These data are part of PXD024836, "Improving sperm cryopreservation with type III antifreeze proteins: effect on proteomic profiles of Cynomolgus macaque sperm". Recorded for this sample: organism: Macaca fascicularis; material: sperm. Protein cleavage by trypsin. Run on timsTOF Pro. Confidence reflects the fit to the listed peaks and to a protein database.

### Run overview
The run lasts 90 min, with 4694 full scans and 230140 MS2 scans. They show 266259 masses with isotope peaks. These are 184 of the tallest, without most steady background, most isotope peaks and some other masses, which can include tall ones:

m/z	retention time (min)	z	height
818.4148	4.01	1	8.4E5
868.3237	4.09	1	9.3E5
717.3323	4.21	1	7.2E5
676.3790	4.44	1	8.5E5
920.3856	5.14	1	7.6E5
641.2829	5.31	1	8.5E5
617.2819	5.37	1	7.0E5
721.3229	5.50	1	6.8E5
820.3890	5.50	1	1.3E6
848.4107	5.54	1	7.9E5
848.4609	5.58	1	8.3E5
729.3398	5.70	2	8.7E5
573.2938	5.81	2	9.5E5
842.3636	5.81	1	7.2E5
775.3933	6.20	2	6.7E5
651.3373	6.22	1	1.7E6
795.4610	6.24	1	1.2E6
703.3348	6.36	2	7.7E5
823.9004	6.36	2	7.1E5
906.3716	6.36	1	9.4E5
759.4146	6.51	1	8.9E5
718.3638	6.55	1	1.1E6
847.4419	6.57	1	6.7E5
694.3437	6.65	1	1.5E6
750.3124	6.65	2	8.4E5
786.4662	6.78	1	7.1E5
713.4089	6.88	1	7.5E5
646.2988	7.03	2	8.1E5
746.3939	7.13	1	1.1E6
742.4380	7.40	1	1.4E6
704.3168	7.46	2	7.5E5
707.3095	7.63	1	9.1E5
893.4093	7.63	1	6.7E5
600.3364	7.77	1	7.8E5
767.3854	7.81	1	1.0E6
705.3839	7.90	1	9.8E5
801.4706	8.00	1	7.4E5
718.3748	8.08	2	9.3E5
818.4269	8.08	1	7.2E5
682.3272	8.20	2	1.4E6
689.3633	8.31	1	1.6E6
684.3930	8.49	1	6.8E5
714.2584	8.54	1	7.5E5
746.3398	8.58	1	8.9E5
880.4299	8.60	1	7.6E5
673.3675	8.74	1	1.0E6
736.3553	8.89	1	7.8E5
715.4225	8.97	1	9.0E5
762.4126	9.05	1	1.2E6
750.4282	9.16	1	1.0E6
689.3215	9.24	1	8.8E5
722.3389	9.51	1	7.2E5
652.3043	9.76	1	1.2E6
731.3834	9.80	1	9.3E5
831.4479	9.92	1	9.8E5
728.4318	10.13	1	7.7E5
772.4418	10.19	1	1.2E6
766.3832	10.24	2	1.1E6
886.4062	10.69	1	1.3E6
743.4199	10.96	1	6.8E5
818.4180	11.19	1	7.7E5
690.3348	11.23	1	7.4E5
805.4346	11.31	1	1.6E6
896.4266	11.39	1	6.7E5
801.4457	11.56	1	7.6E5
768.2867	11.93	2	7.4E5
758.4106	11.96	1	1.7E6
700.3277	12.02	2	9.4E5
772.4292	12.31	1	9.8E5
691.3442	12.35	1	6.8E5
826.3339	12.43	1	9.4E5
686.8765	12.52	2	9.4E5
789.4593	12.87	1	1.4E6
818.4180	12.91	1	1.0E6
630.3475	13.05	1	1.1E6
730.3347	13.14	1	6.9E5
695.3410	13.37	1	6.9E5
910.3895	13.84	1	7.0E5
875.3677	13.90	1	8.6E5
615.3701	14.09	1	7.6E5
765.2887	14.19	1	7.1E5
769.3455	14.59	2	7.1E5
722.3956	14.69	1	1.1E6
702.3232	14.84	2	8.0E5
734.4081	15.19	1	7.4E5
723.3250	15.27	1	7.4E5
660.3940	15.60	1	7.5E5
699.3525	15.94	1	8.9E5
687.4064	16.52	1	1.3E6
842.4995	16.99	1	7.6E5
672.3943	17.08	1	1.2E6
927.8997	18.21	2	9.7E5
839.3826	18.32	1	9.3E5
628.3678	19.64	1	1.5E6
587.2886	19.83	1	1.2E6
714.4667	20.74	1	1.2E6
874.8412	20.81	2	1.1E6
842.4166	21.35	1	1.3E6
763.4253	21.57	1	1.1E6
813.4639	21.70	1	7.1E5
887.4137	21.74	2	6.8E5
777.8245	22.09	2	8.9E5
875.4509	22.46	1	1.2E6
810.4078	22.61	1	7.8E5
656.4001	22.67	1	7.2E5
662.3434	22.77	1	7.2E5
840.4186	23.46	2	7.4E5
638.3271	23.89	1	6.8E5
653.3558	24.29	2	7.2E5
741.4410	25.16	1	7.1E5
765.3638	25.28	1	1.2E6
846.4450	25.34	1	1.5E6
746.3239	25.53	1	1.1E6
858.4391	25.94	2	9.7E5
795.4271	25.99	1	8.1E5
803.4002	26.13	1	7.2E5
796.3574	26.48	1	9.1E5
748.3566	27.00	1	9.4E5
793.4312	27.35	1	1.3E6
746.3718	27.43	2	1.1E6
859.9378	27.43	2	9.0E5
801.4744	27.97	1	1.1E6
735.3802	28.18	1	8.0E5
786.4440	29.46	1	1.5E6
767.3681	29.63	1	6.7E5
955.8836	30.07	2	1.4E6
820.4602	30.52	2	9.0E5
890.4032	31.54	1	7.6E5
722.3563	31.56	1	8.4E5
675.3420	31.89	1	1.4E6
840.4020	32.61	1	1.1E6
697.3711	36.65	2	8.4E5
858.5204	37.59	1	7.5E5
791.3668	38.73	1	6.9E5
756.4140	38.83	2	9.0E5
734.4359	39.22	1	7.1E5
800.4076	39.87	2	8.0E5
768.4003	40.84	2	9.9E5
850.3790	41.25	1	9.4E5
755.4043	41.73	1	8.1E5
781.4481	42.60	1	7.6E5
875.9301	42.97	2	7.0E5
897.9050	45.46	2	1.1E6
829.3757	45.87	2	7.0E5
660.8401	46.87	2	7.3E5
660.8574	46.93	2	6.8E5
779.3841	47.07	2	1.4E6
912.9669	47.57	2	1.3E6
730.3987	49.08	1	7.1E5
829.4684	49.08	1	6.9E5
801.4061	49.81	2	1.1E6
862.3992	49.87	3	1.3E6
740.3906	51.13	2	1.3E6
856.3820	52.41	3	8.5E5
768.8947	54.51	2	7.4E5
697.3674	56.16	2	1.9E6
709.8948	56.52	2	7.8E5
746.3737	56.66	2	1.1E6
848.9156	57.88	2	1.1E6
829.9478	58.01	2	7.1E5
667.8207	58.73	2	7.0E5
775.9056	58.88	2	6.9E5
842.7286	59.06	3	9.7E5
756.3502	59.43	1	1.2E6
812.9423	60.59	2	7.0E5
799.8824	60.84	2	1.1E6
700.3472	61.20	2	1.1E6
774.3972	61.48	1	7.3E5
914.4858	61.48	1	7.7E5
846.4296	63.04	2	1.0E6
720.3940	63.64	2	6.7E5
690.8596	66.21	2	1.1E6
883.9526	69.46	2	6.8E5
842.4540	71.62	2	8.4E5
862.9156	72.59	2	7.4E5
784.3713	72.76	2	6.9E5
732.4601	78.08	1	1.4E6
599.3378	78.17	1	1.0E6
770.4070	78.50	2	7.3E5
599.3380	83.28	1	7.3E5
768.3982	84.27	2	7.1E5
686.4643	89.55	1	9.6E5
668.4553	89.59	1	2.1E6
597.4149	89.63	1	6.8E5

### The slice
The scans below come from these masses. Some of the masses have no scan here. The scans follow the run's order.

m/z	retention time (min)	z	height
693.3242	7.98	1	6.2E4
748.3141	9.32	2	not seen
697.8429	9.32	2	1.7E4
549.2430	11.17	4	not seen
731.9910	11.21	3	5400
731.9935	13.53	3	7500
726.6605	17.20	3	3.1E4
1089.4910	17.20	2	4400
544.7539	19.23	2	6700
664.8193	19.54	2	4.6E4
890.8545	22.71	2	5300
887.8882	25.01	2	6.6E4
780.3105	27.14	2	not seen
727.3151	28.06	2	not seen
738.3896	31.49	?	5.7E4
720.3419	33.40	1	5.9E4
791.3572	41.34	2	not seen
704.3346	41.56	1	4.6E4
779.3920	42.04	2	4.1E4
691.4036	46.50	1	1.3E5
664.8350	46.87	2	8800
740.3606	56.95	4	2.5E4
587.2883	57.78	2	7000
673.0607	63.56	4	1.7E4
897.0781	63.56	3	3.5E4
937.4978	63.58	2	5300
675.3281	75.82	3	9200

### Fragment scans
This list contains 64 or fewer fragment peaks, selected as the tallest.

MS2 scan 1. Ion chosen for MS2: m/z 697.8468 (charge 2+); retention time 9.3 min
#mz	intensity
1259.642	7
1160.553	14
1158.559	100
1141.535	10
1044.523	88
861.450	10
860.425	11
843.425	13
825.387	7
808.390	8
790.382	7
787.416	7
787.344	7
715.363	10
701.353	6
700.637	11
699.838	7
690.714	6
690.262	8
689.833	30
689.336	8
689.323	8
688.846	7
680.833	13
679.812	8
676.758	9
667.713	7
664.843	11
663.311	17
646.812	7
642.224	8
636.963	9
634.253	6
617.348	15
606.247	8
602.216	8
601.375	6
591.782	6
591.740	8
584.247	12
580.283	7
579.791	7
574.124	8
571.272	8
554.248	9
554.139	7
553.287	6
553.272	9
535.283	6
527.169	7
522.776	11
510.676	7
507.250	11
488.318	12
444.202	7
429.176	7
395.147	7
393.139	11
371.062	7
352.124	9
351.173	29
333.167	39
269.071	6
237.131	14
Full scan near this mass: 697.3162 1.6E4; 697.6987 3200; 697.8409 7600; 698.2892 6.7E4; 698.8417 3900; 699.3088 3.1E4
Leading candidate: HVNPSQDELTVR
Match confidence: 0.90
Assignments:
- y10, 1158.559
- y9, 1044.523
- b3-H2O, 333.167
- b3, 351.173
- b6, 663.311
- y5, 617.348
- b2, 237.131
- y7-NH3, 843.425
- y4, 488.318
- y7, 860.425
- y9++, 522.776
- y10-NH3, 1141.535
- y6-NH3, 715.363
- p-NH3++, 689.336
- y10-NH3++, 571.272
- y10++, 579.791
- p-H2O++, 688.846

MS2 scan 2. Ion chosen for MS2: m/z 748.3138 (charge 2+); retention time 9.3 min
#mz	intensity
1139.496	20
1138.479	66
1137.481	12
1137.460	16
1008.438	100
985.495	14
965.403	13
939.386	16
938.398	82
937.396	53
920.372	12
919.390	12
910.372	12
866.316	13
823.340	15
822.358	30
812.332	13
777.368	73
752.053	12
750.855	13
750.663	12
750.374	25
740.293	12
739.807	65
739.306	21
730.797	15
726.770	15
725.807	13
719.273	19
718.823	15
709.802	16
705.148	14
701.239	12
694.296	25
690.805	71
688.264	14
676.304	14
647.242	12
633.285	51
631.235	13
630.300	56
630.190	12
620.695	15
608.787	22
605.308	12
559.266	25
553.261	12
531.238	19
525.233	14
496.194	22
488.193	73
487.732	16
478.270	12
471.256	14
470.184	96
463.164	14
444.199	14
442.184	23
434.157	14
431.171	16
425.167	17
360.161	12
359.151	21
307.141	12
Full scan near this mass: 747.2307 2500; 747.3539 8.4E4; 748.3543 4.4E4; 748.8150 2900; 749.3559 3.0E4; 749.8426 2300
Leading candidate: DDKEAC(cam)FAEEGPK
Match confidence: 0.99
Assignments:
- y9, 1008.438
- b4-H2O, 470.184
- b4, 488.193
- y7, 777.368
- y12++, 690.805
- p-NH3++, 739.807
- y6, 630.300
- y8, 937.396
- y11++, 633.285
- y5, 559.266
- b3, 359.151
- p-H2O++, 739.306
- b6, 719.273
- b7, 866.316
- b6-H2O, 701.239
- y10, 1137.481
- y6-NH3++, 307.141
- y8-H2O, 919.390
- y8-NH3, 920.372

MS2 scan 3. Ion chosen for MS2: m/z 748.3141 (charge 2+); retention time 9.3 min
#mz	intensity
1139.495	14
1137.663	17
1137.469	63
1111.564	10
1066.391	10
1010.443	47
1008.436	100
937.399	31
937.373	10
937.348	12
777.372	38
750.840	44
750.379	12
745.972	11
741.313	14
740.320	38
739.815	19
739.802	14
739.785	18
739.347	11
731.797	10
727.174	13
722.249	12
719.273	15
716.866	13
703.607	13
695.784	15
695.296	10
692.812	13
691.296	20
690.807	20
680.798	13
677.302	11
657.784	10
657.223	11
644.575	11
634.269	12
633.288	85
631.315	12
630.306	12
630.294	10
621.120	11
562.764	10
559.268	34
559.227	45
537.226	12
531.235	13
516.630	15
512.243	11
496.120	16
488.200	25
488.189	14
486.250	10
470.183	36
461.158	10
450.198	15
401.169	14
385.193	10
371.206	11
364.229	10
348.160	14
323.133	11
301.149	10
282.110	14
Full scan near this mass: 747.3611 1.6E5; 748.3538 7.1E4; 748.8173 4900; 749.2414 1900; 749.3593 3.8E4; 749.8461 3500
The same precursor as scan 2 and at about the same time. The peaks in common include scan 2's y5, y6, y7, y8, y9, y10, y11++ and y12++.
Leading candidate: DDKEAC(cam)FAEEGPK
Match confidence: 0.99
Assignments:
- y9, 1008.436
- y11++, 633.288
- y10, 1137.469
- b5, 559.227
- y7, 777.372
- b4-H2O, 470.183
- y5, 559.268
- y8, 937.399
- b4, 488.200
- y12++, 690.807
- p-NH3++, 739.815
- b6, 719.273
- a5, 531.235
- y6, 630.306
- b8, 937.373
- b9, 1066.391

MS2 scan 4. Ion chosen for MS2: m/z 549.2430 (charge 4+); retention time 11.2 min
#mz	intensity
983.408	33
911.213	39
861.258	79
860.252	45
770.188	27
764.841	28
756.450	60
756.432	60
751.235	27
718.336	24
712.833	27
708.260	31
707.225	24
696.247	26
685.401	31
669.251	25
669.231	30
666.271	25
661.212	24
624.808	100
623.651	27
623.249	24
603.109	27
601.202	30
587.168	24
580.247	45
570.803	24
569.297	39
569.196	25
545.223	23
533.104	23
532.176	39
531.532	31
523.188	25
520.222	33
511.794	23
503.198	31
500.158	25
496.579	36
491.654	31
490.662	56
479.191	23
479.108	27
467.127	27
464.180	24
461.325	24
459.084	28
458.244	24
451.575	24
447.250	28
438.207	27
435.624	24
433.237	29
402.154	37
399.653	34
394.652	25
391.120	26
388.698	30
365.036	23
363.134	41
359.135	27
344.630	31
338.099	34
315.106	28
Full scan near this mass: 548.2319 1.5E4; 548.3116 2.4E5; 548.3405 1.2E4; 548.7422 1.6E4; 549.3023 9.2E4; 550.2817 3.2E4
Leading candidate: MSTM(ox)TTTC(cam)QDAGHAVKPWR
Match confidence: 0.40
Other contenders: M(ox)STMTTTC(cam)QDAGHAVKPWR - 0.10
Assignments, assuming the first:
- y6, 756.432
- y5, 685.401
- y7++, 447.250
- y12++, 712.833
- b6, 669.251
- y3, 458.244

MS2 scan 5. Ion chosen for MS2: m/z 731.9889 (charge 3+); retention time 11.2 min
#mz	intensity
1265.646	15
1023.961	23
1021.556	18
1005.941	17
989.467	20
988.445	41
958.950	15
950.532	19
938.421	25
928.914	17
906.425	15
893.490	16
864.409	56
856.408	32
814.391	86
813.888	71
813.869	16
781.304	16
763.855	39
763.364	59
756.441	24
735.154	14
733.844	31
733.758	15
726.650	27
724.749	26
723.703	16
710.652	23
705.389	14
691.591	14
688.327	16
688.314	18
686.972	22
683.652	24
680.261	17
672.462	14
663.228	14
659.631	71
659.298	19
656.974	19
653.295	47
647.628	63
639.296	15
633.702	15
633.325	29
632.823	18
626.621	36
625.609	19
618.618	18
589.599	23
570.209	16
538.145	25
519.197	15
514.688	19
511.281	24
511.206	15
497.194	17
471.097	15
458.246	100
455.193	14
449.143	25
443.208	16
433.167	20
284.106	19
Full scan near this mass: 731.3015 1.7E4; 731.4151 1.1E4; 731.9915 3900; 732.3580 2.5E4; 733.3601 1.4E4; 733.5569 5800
Leading candidate: MSTM(ox)TTTC(cam)QDAGHAVKPWR
Match confidence: 0.90
Other contenders: M(ox)STMTTTC(cam)QDAGHAVKPWR - 0.05
Assignments, assuming the first:
- y3, 458.246
- y14++ isotope, 814.391
- y14++, 813.888
- y13++, 763.364
- y15++, 864.409
- y17++, 988.445
- b4-H2O, 449.143
- y9++, 511.281
- y6, 756.441
- y17+++, 659.298
- y8, 950.532
- y18+++, 688.314
- y11++, 632.823
- y9, 1021.556
- y16-H2O++, 928.914
- y7, 893.490

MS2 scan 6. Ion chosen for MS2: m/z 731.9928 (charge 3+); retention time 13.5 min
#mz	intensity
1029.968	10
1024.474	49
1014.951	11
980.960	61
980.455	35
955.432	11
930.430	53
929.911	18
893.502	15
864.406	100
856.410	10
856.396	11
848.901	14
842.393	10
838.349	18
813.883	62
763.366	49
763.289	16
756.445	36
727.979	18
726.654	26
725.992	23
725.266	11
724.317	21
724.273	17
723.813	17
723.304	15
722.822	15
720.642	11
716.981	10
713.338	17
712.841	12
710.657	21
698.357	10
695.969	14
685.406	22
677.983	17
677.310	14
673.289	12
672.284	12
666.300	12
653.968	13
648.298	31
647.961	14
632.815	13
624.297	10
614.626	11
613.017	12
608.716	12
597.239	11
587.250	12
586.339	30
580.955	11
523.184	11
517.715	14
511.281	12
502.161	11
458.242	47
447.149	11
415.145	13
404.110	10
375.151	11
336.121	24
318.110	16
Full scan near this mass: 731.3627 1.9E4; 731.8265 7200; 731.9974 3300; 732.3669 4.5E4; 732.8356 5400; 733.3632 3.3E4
Same precursor as scan 5, but 2 min later. A modification may sit on another residue here, which would move the fragments between the two sites. Recurring here: scan 5's y3, y6, y7, y9++, y11++, y13++, y14++ and y15++.
Leading candidate: M(ox)STMTTTC(cam)QDAGHAVKPWR
Match confidence: 0.98
Assignments:
- y15++, 864.406
- y14++, 813.883
- y17++ isotope, 980.960
- y13++, 763.366
- y3, 458.242
- y6, 756.445
- y17++, 980.455
- y4, 586.339
- b3, 336.121
- p-H2O+++, 725.992
- y5, 685.406
- p-CH4SO+++, 710.657
- y16++, 929.911
- y12++ isotope, 713.338
- b3-H2O, 318.110
- y7, 893.502
- y17+++, 653.968
- y11++, 632.815
- y12++, 712.841
- y9++, 511.281
- y18-H2O++, 1014.951

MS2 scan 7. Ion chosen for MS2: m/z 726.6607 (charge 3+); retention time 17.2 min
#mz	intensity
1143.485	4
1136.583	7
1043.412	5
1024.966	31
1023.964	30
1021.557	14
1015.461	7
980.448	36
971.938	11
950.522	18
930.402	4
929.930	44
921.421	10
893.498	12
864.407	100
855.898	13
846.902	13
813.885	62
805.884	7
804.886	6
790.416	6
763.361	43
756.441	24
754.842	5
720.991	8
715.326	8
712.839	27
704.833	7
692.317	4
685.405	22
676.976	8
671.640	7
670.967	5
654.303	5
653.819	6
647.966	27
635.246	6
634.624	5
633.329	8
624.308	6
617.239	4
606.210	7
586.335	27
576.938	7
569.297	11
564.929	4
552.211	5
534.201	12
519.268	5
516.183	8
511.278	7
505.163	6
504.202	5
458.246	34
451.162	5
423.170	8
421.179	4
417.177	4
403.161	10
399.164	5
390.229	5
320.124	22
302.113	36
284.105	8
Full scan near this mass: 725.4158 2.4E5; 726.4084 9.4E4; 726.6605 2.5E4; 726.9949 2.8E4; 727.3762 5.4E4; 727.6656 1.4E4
Compared with scan 5, this peptide measures about 15.98 Da lighter. Shared peaks include scan 5's y6, y7, y8, y9, y9++, y13++, y14++ and y15++. Moved by the same mass, divided by the ion's charge: scan 5's y17++ to 980.448.
Leading candidate: MSTMTTTC(cam)QDAGHAVKPWR
Match confidence: 0.99
Assignments:
- y15++, 864.407
- y14++, 813.885
- y16++, 929.930
- y13++, 763.361
- b3-H2O, 302.113
- y17++, 980.448
- y3, 458.246
- y18++, 1023.964
- y4, 586.335
- y12++, 712.839
- y6, 756.441
- b3, 320.124
- y5, 685.405
- y8, 950.522
- y9, 1021.557
- y15-NH3++, 855.898
- b5-H2O, 534.201
- y7, 893.498
- y17-NH3++, 971.938
- y16-NH3++, 921.421
- p-NH3+++, 720.991
- a4, 423.170
- y10, 1136.583
- y9++, 511.278
- y18-NH3++, 1015.461
- internal-TC(cam)QD, 505.163
- y14-H2O++, 804.886
- b6-H2O, 635.246
- y11-NH3++, 624.308
- y13-NH3++, 754.842
- b5, 552.211
- b4, 451.162

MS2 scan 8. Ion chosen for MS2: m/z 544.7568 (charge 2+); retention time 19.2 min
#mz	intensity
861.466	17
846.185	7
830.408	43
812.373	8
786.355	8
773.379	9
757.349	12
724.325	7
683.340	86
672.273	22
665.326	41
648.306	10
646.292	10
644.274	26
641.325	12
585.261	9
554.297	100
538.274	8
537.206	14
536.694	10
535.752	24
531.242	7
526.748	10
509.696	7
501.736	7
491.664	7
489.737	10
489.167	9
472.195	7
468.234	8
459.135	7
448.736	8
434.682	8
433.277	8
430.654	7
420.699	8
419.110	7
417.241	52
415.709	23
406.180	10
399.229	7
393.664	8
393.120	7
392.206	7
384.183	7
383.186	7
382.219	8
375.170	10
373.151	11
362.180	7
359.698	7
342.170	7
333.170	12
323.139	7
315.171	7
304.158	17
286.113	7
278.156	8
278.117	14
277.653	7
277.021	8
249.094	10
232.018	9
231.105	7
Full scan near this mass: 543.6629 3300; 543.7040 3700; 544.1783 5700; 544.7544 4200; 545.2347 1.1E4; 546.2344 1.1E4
Leading candidate: (pyro)-EFFEHIER
Match confidence: 0.70
Assignments:
- y4, 554.297
- y5, 683.340
- y3, 417.241
- y6, 830.408
- y5-H2O, 665.326
- a5, 644.274
- p-H2O++, 535.752
- y6++, 415.709
- b5, 672.273
- y2, 304.158
- y5-H2O++, 333.170
- y3-H2O, 399.229
- y5++, 342.170
- y4++, 277.653

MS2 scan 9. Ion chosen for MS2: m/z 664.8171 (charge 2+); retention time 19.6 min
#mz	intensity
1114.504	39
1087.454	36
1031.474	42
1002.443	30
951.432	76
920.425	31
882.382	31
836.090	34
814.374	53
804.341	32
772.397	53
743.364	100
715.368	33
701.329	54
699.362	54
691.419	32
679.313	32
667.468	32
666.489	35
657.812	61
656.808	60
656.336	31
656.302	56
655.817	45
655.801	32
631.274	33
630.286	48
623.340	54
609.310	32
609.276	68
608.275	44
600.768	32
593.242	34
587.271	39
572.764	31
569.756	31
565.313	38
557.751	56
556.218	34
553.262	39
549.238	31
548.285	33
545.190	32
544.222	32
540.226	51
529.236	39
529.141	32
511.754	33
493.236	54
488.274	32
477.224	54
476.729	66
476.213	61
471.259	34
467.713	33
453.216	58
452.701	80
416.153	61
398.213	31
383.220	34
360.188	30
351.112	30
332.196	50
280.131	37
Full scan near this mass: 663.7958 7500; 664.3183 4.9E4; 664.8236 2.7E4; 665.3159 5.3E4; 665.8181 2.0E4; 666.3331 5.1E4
Leading candidate: LTYHDIGMNHK
Match confidence: 0.99
Assignments:
- b6, 743.364
- y8, 951.432
- internal-YHD, 416.153
- y8++, 476.213
- p-NH3++ isotope, 656.808
- y9++, 557.751
- p-NH3++, 656.302
- y6, 699.362
- y7, 814.374
- b5, 630.286
- p-H2O++, 655.817
- y10++, 608.275
- y9, 1114.504
- internal-YHDI, 529.236
- y8-NH3++, 467.713
- a6, 715.368
- y9-NH3++, 549.238
- y3, 398.213
- b3-H2O, 360.188

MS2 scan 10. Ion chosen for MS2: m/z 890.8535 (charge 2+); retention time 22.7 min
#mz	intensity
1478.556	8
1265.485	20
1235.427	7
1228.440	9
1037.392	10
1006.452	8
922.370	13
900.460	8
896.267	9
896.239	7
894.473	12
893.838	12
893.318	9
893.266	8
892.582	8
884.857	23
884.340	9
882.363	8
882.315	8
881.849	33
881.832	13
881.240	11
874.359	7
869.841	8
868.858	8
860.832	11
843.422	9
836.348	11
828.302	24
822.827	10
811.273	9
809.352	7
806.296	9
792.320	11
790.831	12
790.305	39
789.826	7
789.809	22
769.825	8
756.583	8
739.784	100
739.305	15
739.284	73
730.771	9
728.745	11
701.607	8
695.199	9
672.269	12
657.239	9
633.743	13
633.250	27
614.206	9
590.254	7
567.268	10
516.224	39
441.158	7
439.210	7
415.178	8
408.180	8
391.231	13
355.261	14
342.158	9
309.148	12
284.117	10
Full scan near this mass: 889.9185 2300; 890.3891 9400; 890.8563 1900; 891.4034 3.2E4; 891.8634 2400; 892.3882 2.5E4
Leading candidate: TTTPDPMDDTC(cam)FSHR
Match confidence: 0.90
Assignments:
- y12++ isotope, 739.784
- y12++, 739.284
- b5, 516.224
- y6-NH3, 790.305
- p-H2O++, 881.849
- y10++, 633.250
- y10, 1265.485
- y7, 922.370
- y8, 1037.392
- y12-NH3++, 730.771
- b11, 1235.427
- y13++, 789.826

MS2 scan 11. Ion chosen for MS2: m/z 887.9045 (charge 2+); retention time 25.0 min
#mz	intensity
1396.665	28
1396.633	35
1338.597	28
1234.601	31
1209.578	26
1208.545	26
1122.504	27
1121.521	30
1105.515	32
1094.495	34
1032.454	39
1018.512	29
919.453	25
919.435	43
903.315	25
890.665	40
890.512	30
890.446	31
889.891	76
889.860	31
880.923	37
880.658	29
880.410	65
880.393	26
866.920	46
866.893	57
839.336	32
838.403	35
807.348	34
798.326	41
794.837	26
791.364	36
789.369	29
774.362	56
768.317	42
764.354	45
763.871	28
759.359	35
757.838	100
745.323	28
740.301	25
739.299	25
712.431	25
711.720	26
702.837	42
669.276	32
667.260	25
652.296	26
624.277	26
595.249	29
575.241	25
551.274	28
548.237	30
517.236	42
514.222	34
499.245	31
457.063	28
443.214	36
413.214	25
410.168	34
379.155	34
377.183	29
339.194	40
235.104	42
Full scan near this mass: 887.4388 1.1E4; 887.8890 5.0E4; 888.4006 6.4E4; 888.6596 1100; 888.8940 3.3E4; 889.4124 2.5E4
Leading candidate: YSGAYGASVSDEELK(carb)R
Match confidence: 0.40
Assignments:
- b4, 379.155
- y8, 1018.512
- y12, 1396.665
- y7, 919.453
- b8-H2O, 739.299

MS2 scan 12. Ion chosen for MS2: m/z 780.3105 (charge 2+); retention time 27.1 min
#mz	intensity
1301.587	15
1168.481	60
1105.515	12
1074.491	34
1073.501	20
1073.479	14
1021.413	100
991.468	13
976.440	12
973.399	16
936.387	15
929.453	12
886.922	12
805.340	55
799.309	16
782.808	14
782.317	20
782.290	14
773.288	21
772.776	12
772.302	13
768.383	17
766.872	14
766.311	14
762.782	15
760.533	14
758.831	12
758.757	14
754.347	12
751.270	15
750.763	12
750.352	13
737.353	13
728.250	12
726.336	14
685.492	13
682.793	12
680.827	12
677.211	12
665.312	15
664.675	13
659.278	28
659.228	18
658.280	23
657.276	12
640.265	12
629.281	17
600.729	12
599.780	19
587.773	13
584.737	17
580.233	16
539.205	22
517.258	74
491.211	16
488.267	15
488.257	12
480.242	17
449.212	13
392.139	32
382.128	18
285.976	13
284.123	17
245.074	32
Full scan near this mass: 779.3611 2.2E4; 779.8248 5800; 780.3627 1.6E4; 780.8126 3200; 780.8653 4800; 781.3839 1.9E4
Leading candidate: DEFFSEGC(cam)APGSEK
Match confidence: 0.85
Assignments:
- y10, 1021.413
- y5, 517.258
- y11, 1168.481
- y8, 805.340
- b3, 392.139
- b2, 245.074
- y12++, 658.280
- b4, 539.205
- y11++, 584.737

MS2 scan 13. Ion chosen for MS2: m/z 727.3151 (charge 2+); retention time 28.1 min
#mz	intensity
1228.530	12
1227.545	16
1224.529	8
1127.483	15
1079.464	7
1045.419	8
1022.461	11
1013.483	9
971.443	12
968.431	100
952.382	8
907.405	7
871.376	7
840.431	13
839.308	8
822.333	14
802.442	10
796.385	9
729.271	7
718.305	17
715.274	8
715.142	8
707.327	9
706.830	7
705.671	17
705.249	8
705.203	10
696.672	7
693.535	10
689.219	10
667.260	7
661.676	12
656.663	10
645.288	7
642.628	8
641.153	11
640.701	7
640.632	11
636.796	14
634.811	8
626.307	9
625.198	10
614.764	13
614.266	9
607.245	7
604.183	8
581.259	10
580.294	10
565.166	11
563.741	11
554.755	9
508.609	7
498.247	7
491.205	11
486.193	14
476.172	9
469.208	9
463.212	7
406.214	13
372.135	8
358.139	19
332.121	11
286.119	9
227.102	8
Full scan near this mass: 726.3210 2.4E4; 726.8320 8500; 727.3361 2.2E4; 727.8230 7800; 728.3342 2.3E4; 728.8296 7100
Leading candidate: PEMQPTYEMAEK
Match confidence: 0.55
Assignments:
- y8, 968.431
- b3, 358.139
- p-H2O++, 718.305
- y10, 1227.545
- b4, 486.193
- y10++ isotope, 614.764
- internal-PTYE, 491.205
- internal-EMA, 332.121
- y10++, 614.266
- b2, 227.102
- b6-NH3, 667.260
- y9-NH3, 1079.464
- y7, 871.376

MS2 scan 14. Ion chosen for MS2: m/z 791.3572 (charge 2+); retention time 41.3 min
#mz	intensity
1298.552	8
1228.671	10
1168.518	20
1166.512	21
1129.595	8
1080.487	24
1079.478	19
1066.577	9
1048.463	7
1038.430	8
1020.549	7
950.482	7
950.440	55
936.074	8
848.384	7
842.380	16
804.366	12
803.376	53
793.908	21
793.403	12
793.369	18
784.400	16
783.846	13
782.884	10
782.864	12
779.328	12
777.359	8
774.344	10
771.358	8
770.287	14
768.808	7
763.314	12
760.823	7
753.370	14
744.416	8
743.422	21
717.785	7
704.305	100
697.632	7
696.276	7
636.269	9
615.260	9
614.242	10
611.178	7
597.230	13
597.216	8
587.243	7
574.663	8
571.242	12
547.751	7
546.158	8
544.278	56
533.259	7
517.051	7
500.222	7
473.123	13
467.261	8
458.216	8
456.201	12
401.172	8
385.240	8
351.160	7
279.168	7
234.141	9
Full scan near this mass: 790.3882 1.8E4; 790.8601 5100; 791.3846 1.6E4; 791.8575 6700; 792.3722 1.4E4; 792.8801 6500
Leading candidate: GLNMSEFVC(cam)NPSAR
Match confidence: 0.90
Assignments:
- y6, 704.305
- y5, 544.278
- y8, 950.440
- y7, 803.376
- y9 isotope, 1080.487
- y10, 1166.512
- y9, 1079.478
- b7, 779.328
- b9, 1038.430

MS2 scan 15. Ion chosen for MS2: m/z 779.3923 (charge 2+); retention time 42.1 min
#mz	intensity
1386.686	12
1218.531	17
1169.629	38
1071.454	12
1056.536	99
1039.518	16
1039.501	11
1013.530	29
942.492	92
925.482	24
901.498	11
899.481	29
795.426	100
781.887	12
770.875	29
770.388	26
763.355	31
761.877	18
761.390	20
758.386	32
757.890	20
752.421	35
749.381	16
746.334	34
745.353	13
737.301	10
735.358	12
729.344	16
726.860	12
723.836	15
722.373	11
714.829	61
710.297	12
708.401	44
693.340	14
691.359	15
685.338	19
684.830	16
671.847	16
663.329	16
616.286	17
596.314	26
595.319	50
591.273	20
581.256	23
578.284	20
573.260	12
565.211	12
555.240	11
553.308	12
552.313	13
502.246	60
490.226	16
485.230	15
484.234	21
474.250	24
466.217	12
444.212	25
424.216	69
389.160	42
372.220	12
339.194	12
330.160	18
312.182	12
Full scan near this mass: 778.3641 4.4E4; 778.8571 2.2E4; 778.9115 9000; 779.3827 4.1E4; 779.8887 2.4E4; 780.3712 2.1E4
Leading candidate: ATTDLNFSLK(carb)NYK
Match confidence: 0.90
Assignments:
- y6, 795.426
- y8, 1056.536
- y7, 942.492
- y3, 424.216
- b5, 502.246
- y4, 595.319
- y5, 708.401
- b4, 389.160
- y9, 1169.629
- b7-NH3, 746.334
- b7, 763.355
- p-NH3++, 770.875
- p-H2O++, 770.388
- a5, 474.250
- y7-NH3, 925.482
- b5-H2O, 484.234
- y4-NH3, 578.284
- y11-NH3++ isotope, 685.338
- internal-TDL, 330.160
- b6, 616.286
- y8-NH3, 1039.518
- y11-NH3++, 684.830
- internal-DLNF, 490.226
- y5-NH3, 691.359
- y11++, 693.340
- b7-H2O, 745.353
- internal-SLK(carb), 372.220
- y12-NH3++, 735.358

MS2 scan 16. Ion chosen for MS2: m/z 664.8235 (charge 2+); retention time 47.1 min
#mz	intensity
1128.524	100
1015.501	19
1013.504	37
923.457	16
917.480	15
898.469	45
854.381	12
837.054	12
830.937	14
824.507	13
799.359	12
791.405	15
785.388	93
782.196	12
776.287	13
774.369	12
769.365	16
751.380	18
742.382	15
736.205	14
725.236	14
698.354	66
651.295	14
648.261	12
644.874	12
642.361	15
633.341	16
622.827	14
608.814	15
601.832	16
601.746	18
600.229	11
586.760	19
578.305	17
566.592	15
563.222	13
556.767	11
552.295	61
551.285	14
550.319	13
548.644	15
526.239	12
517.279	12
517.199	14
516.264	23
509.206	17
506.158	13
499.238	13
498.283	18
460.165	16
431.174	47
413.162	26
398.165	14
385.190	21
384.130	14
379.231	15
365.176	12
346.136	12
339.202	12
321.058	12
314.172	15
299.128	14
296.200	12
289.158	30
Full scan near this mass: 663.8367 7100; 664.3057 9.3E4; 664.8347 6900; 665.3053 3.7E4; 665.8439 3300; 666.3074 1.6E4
Leading candidate: SIDDLSFYVNR
Match confidence: 0.99
Assignments:
- y9, 1128.524
- y6, 785.388
- y5, 698.354
- b4, 431.174
- y7, 898.469
- y8, 1013.504
- y2, 289.158
- b4-H2O, 413.162
- y4, 551.285
- internal-SFY, 398.165
- b5-H2O, 526.239

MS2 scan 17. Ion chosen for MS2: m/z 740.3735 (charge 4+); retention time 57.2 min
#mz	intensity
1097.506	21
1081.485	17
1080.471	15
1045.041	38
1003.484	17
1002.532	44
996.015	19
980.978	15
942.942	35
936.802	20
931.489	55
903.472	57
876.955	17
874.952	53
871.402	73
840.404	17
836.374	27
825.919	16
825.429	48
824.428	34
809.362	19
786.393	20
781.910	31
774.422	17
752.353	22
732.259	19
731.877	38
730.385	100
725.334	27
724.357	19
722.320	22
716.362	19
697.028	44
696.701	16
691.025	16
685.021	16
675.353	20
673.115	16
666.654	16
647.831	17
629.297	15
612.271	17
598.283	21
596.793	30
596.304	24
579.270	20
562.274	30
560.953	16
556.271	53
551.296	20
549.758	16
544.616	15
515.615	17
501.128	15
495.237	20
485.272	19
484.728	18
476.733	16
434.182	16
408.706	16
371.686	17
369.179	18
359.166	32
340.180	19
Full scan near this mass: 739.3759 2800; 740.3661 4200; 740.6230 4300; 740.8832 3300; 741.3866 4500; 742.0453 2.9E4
Leading candidate: QKVEEQEPELTSTPNFVVEVIKN(deam)DGK
Match confidence: 0.95
Assignments:
- y13++, 730.385
- b7, 871.402
- y8, 903.472
- y17++, 931.489
- y16++, 874.952
- y22+++, 825.429
- y9, 1002.532
- y15++, 824.428
- internal-PNF, 359.166
- y5, 562.274
- b10-H2O++, 596.793
- b6-NH3, 725.334
- b5-H2O, 596.304
- b9, 1097.506
- y6, 675.353
- y10++, 551.296
- b6-H2O, 724.357
- b4, 485.272
- y18++, 996.015
- b8++, 484.728
- y7, 774.422
- b6++, 371.686
- y19+++, 696.701
- y4, 434.182
- b9-NH3, 1080.471

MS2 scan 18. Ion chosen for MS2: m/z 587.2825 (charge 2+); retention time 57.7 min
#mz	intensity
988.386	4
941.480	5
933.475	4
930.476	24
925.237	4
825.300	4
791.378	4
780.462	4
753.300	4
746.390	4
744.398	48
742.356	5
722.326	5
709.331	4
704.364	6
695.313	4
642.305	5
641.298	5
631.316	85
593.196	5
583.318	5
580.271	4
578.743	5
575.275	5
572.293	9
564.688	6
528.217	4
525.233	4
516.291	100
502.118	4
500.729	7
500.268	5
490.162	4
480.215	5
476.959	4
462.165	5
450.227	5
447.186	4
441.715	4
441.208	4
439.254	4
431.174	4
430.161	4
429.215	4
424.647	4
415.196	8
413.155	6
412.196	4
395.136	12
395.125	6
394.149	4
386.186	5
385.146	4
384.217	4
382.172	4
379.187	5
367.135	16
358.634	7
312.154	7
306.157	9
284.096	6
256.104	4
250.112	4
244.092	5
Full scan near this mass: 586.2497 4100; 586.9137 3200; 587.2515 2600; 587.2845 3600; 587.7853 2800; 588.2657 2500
Leading candidate: ENWIDPLMR
Match confidence: 0.50
Other contenders: ENWLDPLMR - 0.50
Assignments, assuming the first:
- y4, 516.291
- y5, 631.316
- y6, 744.398
- y7, 930.476
- y2, 306.157
- internal-WID, 415.196
- b2, 244.092
- internal-IDPL, 439.254

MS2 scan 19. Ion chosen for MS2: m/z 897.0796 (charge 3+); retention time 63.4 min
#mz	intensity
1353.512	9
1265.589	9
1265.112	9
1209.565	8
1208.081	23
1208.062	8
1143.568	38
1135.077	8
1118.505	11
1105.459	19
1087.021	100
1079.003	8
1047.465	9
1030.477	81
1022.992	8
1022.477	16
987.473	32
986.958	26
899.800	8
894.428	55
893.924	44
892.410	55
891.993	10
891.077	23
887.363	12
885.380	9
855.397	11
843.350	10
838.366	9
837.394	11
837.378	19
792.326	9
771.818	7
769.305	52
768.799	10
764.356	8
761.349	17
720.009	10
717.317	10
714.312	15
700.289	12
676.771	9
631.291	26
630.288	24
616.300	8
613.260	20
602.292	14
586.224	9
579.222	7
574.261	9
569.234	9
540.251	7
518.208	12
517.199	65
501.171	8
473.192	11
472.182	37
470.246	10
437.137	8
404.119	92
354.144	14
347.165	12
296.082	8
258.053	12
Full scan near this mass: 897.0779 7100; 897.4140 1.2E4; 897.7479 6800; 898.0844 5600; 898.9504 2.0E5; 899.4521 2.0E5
Leading candidate: C(cam)NELLSWLEANQLAEKDEFDHK
Match confidence: 0.99
Assignments:
- y18++, 1087.021
- b3, 404.119
- y17++, 1030.477
- b4, 517.199
- y15++ isotope, 894.428
- y15++, 893.924
- y19++, 1143.568
- y16++, 986.958
- b5, 630.288
- p-H2O+++, 891.077
- y20++, 1208.081
- b5-NH3, 613.260
- a5, 602.292
- b2-NH3, 258.053
- b6-NH3, 700.289
- y14++, 837.394
- y9, 1118.505
- b6, 717.317
- y8, 1047.465
- b7-H2O, 885.380
- y21++, 1265.112
- y10++, 616.300
- y13-NH3++, 764.356

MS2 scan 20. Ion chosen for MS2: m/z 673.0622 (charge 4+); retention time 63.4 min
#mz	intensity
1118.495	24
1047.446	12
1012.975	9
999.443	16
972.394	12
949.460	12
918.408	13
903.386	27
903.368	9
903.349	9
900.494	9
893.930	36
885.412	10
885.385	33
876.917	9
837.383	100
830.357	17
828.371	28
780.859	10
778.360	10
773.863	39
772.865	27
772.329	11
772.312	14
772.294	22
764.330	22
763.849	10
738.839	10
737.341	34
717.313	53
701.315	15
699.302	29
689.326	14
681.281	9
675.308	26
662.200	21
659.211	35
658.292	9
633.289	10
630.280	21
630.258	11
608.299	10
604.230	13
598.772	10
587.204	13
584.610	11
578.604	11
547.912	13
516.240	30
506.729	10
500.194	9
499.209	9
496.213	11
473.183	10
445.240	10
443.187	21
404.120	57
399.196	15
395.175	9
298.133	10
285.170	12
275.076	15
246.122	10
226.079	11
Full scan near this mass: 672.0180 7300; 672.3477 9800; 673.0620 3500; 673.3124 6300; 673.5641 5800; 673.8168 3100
The same neutral mass as scan 19, at another charge and at about the same time. Recurring here: scan 19's b3, b5, b6, y8, y9, y14++ and y15++.
Leading candidate: C(cam)NELLSWLEANQLAEKDEFDHK
Match confidence: 0.99
Assignments:
- y14++, 837.383
- b3, 404.120
- b6, 717.313
- y15++, 893.930
- y12++, 737.341
- b7-H2O, 885.385
- internal-SWLE, 516.240
- b6-H2O, 699.302
- y14-H2O++, 828.371
- b7, 903.386
- y13++, 772.865
- y5, 675.308
- y9, 1118.495
- b5, 630.280
- b8-NH3, 999.443
- b2, 275.076
- y3, 399.196
- y7, 918.408
- y8, 1047.446
- y6-H2O, 772.329
- y13-H2O++, 763.849
- y15-NH3++, 885.412
- y5-NH3, 658.292

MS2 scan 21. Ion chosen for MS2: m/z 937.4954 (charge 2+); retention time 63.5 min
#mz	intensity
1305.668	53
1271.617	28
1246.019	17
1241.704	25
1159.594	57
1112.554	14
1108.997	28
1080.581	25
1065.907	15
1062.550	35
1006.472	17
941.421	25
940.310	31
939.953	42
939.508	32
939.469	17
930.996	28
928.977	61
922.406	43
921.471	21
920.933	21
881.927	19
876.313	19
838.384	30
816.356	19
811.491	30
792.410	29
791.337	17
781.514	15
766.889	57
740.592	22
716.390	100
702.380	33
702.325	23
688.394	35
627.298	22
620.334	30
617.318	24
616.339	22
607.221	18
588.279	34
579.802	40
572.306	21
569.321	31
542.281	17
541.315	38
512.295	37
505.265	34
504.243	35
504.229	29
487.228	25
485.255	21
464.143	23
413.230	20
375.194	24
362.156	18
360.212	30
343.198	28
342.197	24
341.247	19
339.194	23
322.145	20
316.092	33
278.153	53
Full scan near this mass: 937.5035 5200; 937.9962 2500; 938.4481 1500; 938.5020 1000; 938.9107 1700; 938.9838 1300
Leading candidate: VLELNFPASSSLIGSPSR
Match confidence: 0.30
Assignments:
- b6, 716.390
- p-NH3++, 928.977
- y15++, 766.889
- y13, 1305.668
- y12++, 579.802
- a6, 688.394
- b5, 569.321
- b3, 342.197
- y6, 616.339

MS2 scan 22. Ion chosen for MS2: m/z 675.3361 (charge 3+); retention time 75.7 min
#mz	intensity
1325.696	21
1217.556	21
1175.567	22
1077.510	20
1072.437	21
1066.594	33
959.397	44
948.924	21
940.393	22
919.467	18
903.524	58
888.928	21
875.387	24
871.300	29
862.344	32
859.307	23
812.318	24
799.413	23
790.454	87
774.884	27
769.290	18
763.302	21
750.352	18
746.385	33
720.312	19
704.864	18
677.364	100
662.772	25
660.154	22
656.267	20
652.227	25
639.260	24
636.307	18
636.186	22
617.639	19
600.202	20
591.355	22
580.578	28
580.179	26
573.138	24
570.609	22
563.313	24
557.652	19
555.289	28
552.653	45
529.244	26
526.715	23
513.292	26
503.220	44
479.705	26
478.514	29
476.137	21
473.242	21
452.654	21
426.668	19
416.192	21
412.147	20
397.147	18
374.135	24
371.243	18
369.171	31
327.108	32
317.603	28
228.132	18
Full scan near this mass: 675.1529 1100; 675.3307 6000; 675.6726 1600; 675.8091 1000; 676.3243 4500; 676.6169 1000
Leading candidate: NLNEETQEYILNLFQR
Match confidence: 0.90
Assignments:
- y5, 677.364
- y6, 790.454
- y7, 903.524
- y8, 1066.594
- b7-NH3, 812.318
- b8-H2O, 940.393
- b2, 228.132

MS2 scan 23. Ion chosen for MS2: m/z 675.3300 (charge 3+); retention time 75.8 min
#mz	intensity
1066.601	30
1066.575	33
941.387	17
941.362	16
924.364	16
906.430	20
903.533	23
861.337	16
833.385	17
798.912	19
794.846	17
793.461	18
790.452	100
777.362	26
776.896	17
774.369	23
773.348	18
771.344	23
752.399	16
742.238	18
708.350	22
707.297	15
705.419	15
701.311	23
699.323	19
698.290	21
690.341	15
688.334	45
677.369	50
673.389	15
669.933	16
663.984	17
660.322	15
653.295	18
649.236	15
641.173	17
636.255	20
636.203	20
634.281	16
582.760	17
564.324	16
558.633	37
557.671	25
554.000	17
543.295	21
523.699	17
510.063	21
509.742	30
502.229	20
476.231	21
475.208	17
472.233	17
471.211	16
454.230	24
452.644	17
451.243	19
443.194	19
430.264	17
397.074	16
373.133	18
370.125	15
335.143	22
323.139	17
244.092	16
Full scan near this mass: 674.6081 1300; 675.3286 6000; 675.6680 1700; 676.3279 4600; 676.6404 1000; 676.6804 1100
The same precursor as scan 22 and at about the same time. Recurring here: that scan's y5, y6, y7 and y8.
Leading candidate: NLNEETQEYILNLFQR
Match confidence: 0.90
Assignments:
- y6, 790.452
- y5, 677.369
- y8, 1066.601
- y7, 903.533
- b6, 701.311
- b8-NH3, 941.387
- b4, 471.211

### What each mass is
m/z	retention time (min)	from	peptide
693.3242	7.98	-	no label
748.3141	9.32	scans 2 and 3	DDKEAC(cam)FAEEGPK
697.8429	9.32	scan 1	HVNPSQDELTVR
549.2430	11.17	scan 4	MSTM(ox)TTTC(cam)QDAGHAVKPWR (only a guess)
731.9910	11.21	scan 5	MSTM(ox)TTTC(cam)QDAGHAVKPWR (site uncertain)
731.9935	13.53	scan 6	M(ox)STMTTTC(cam)QDAGHAVKPWR
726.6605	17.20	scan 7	MSTMTTTC(cam)QDAGHAVKPWR
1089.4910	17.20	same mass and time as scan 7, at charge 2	MSTMTTTC(cam)QDAGHAVKPWR
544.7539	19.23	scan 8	(pyro)-EFFEHIER (uncertain)
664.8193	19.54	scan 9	LTYHDIGMNHK
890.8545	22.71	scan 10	TTTPDPMDDTC(cam)FSHR
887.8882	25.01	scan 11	YSGAYGASVSDEELK(carb)R (only a guess)
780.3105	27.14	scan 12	DEFFSEGC(cam)APGSEK
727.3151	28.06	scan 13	PEMQPTYEMAEK (uncertain)
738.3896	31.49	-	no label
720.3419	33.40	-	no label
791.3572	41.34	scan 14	GLNMSEFVC(cam)NPSAR
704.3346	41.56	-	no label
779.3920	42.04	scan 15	ATTDLNFSLK(carb)NYK
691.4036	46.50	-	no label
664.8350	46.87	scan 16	SIDDLSFYVNR
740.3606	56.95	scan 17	QKVEEQEPELTSTPNFVVEVIKN(deam)DGK
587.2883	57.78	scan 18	ENWIDPLMR (I or L uncertain)
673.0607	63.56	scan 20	C(cam)NELLSWLEANQLAEKDEFDHK
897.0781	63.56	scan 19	C(cam)NELLSWLEANQLAEKDEFDHK
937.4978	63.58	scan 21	VLELNFPASSSLIGSPSR (only a guess)
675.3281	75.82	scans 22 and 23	NLNEETQEYILNLFQR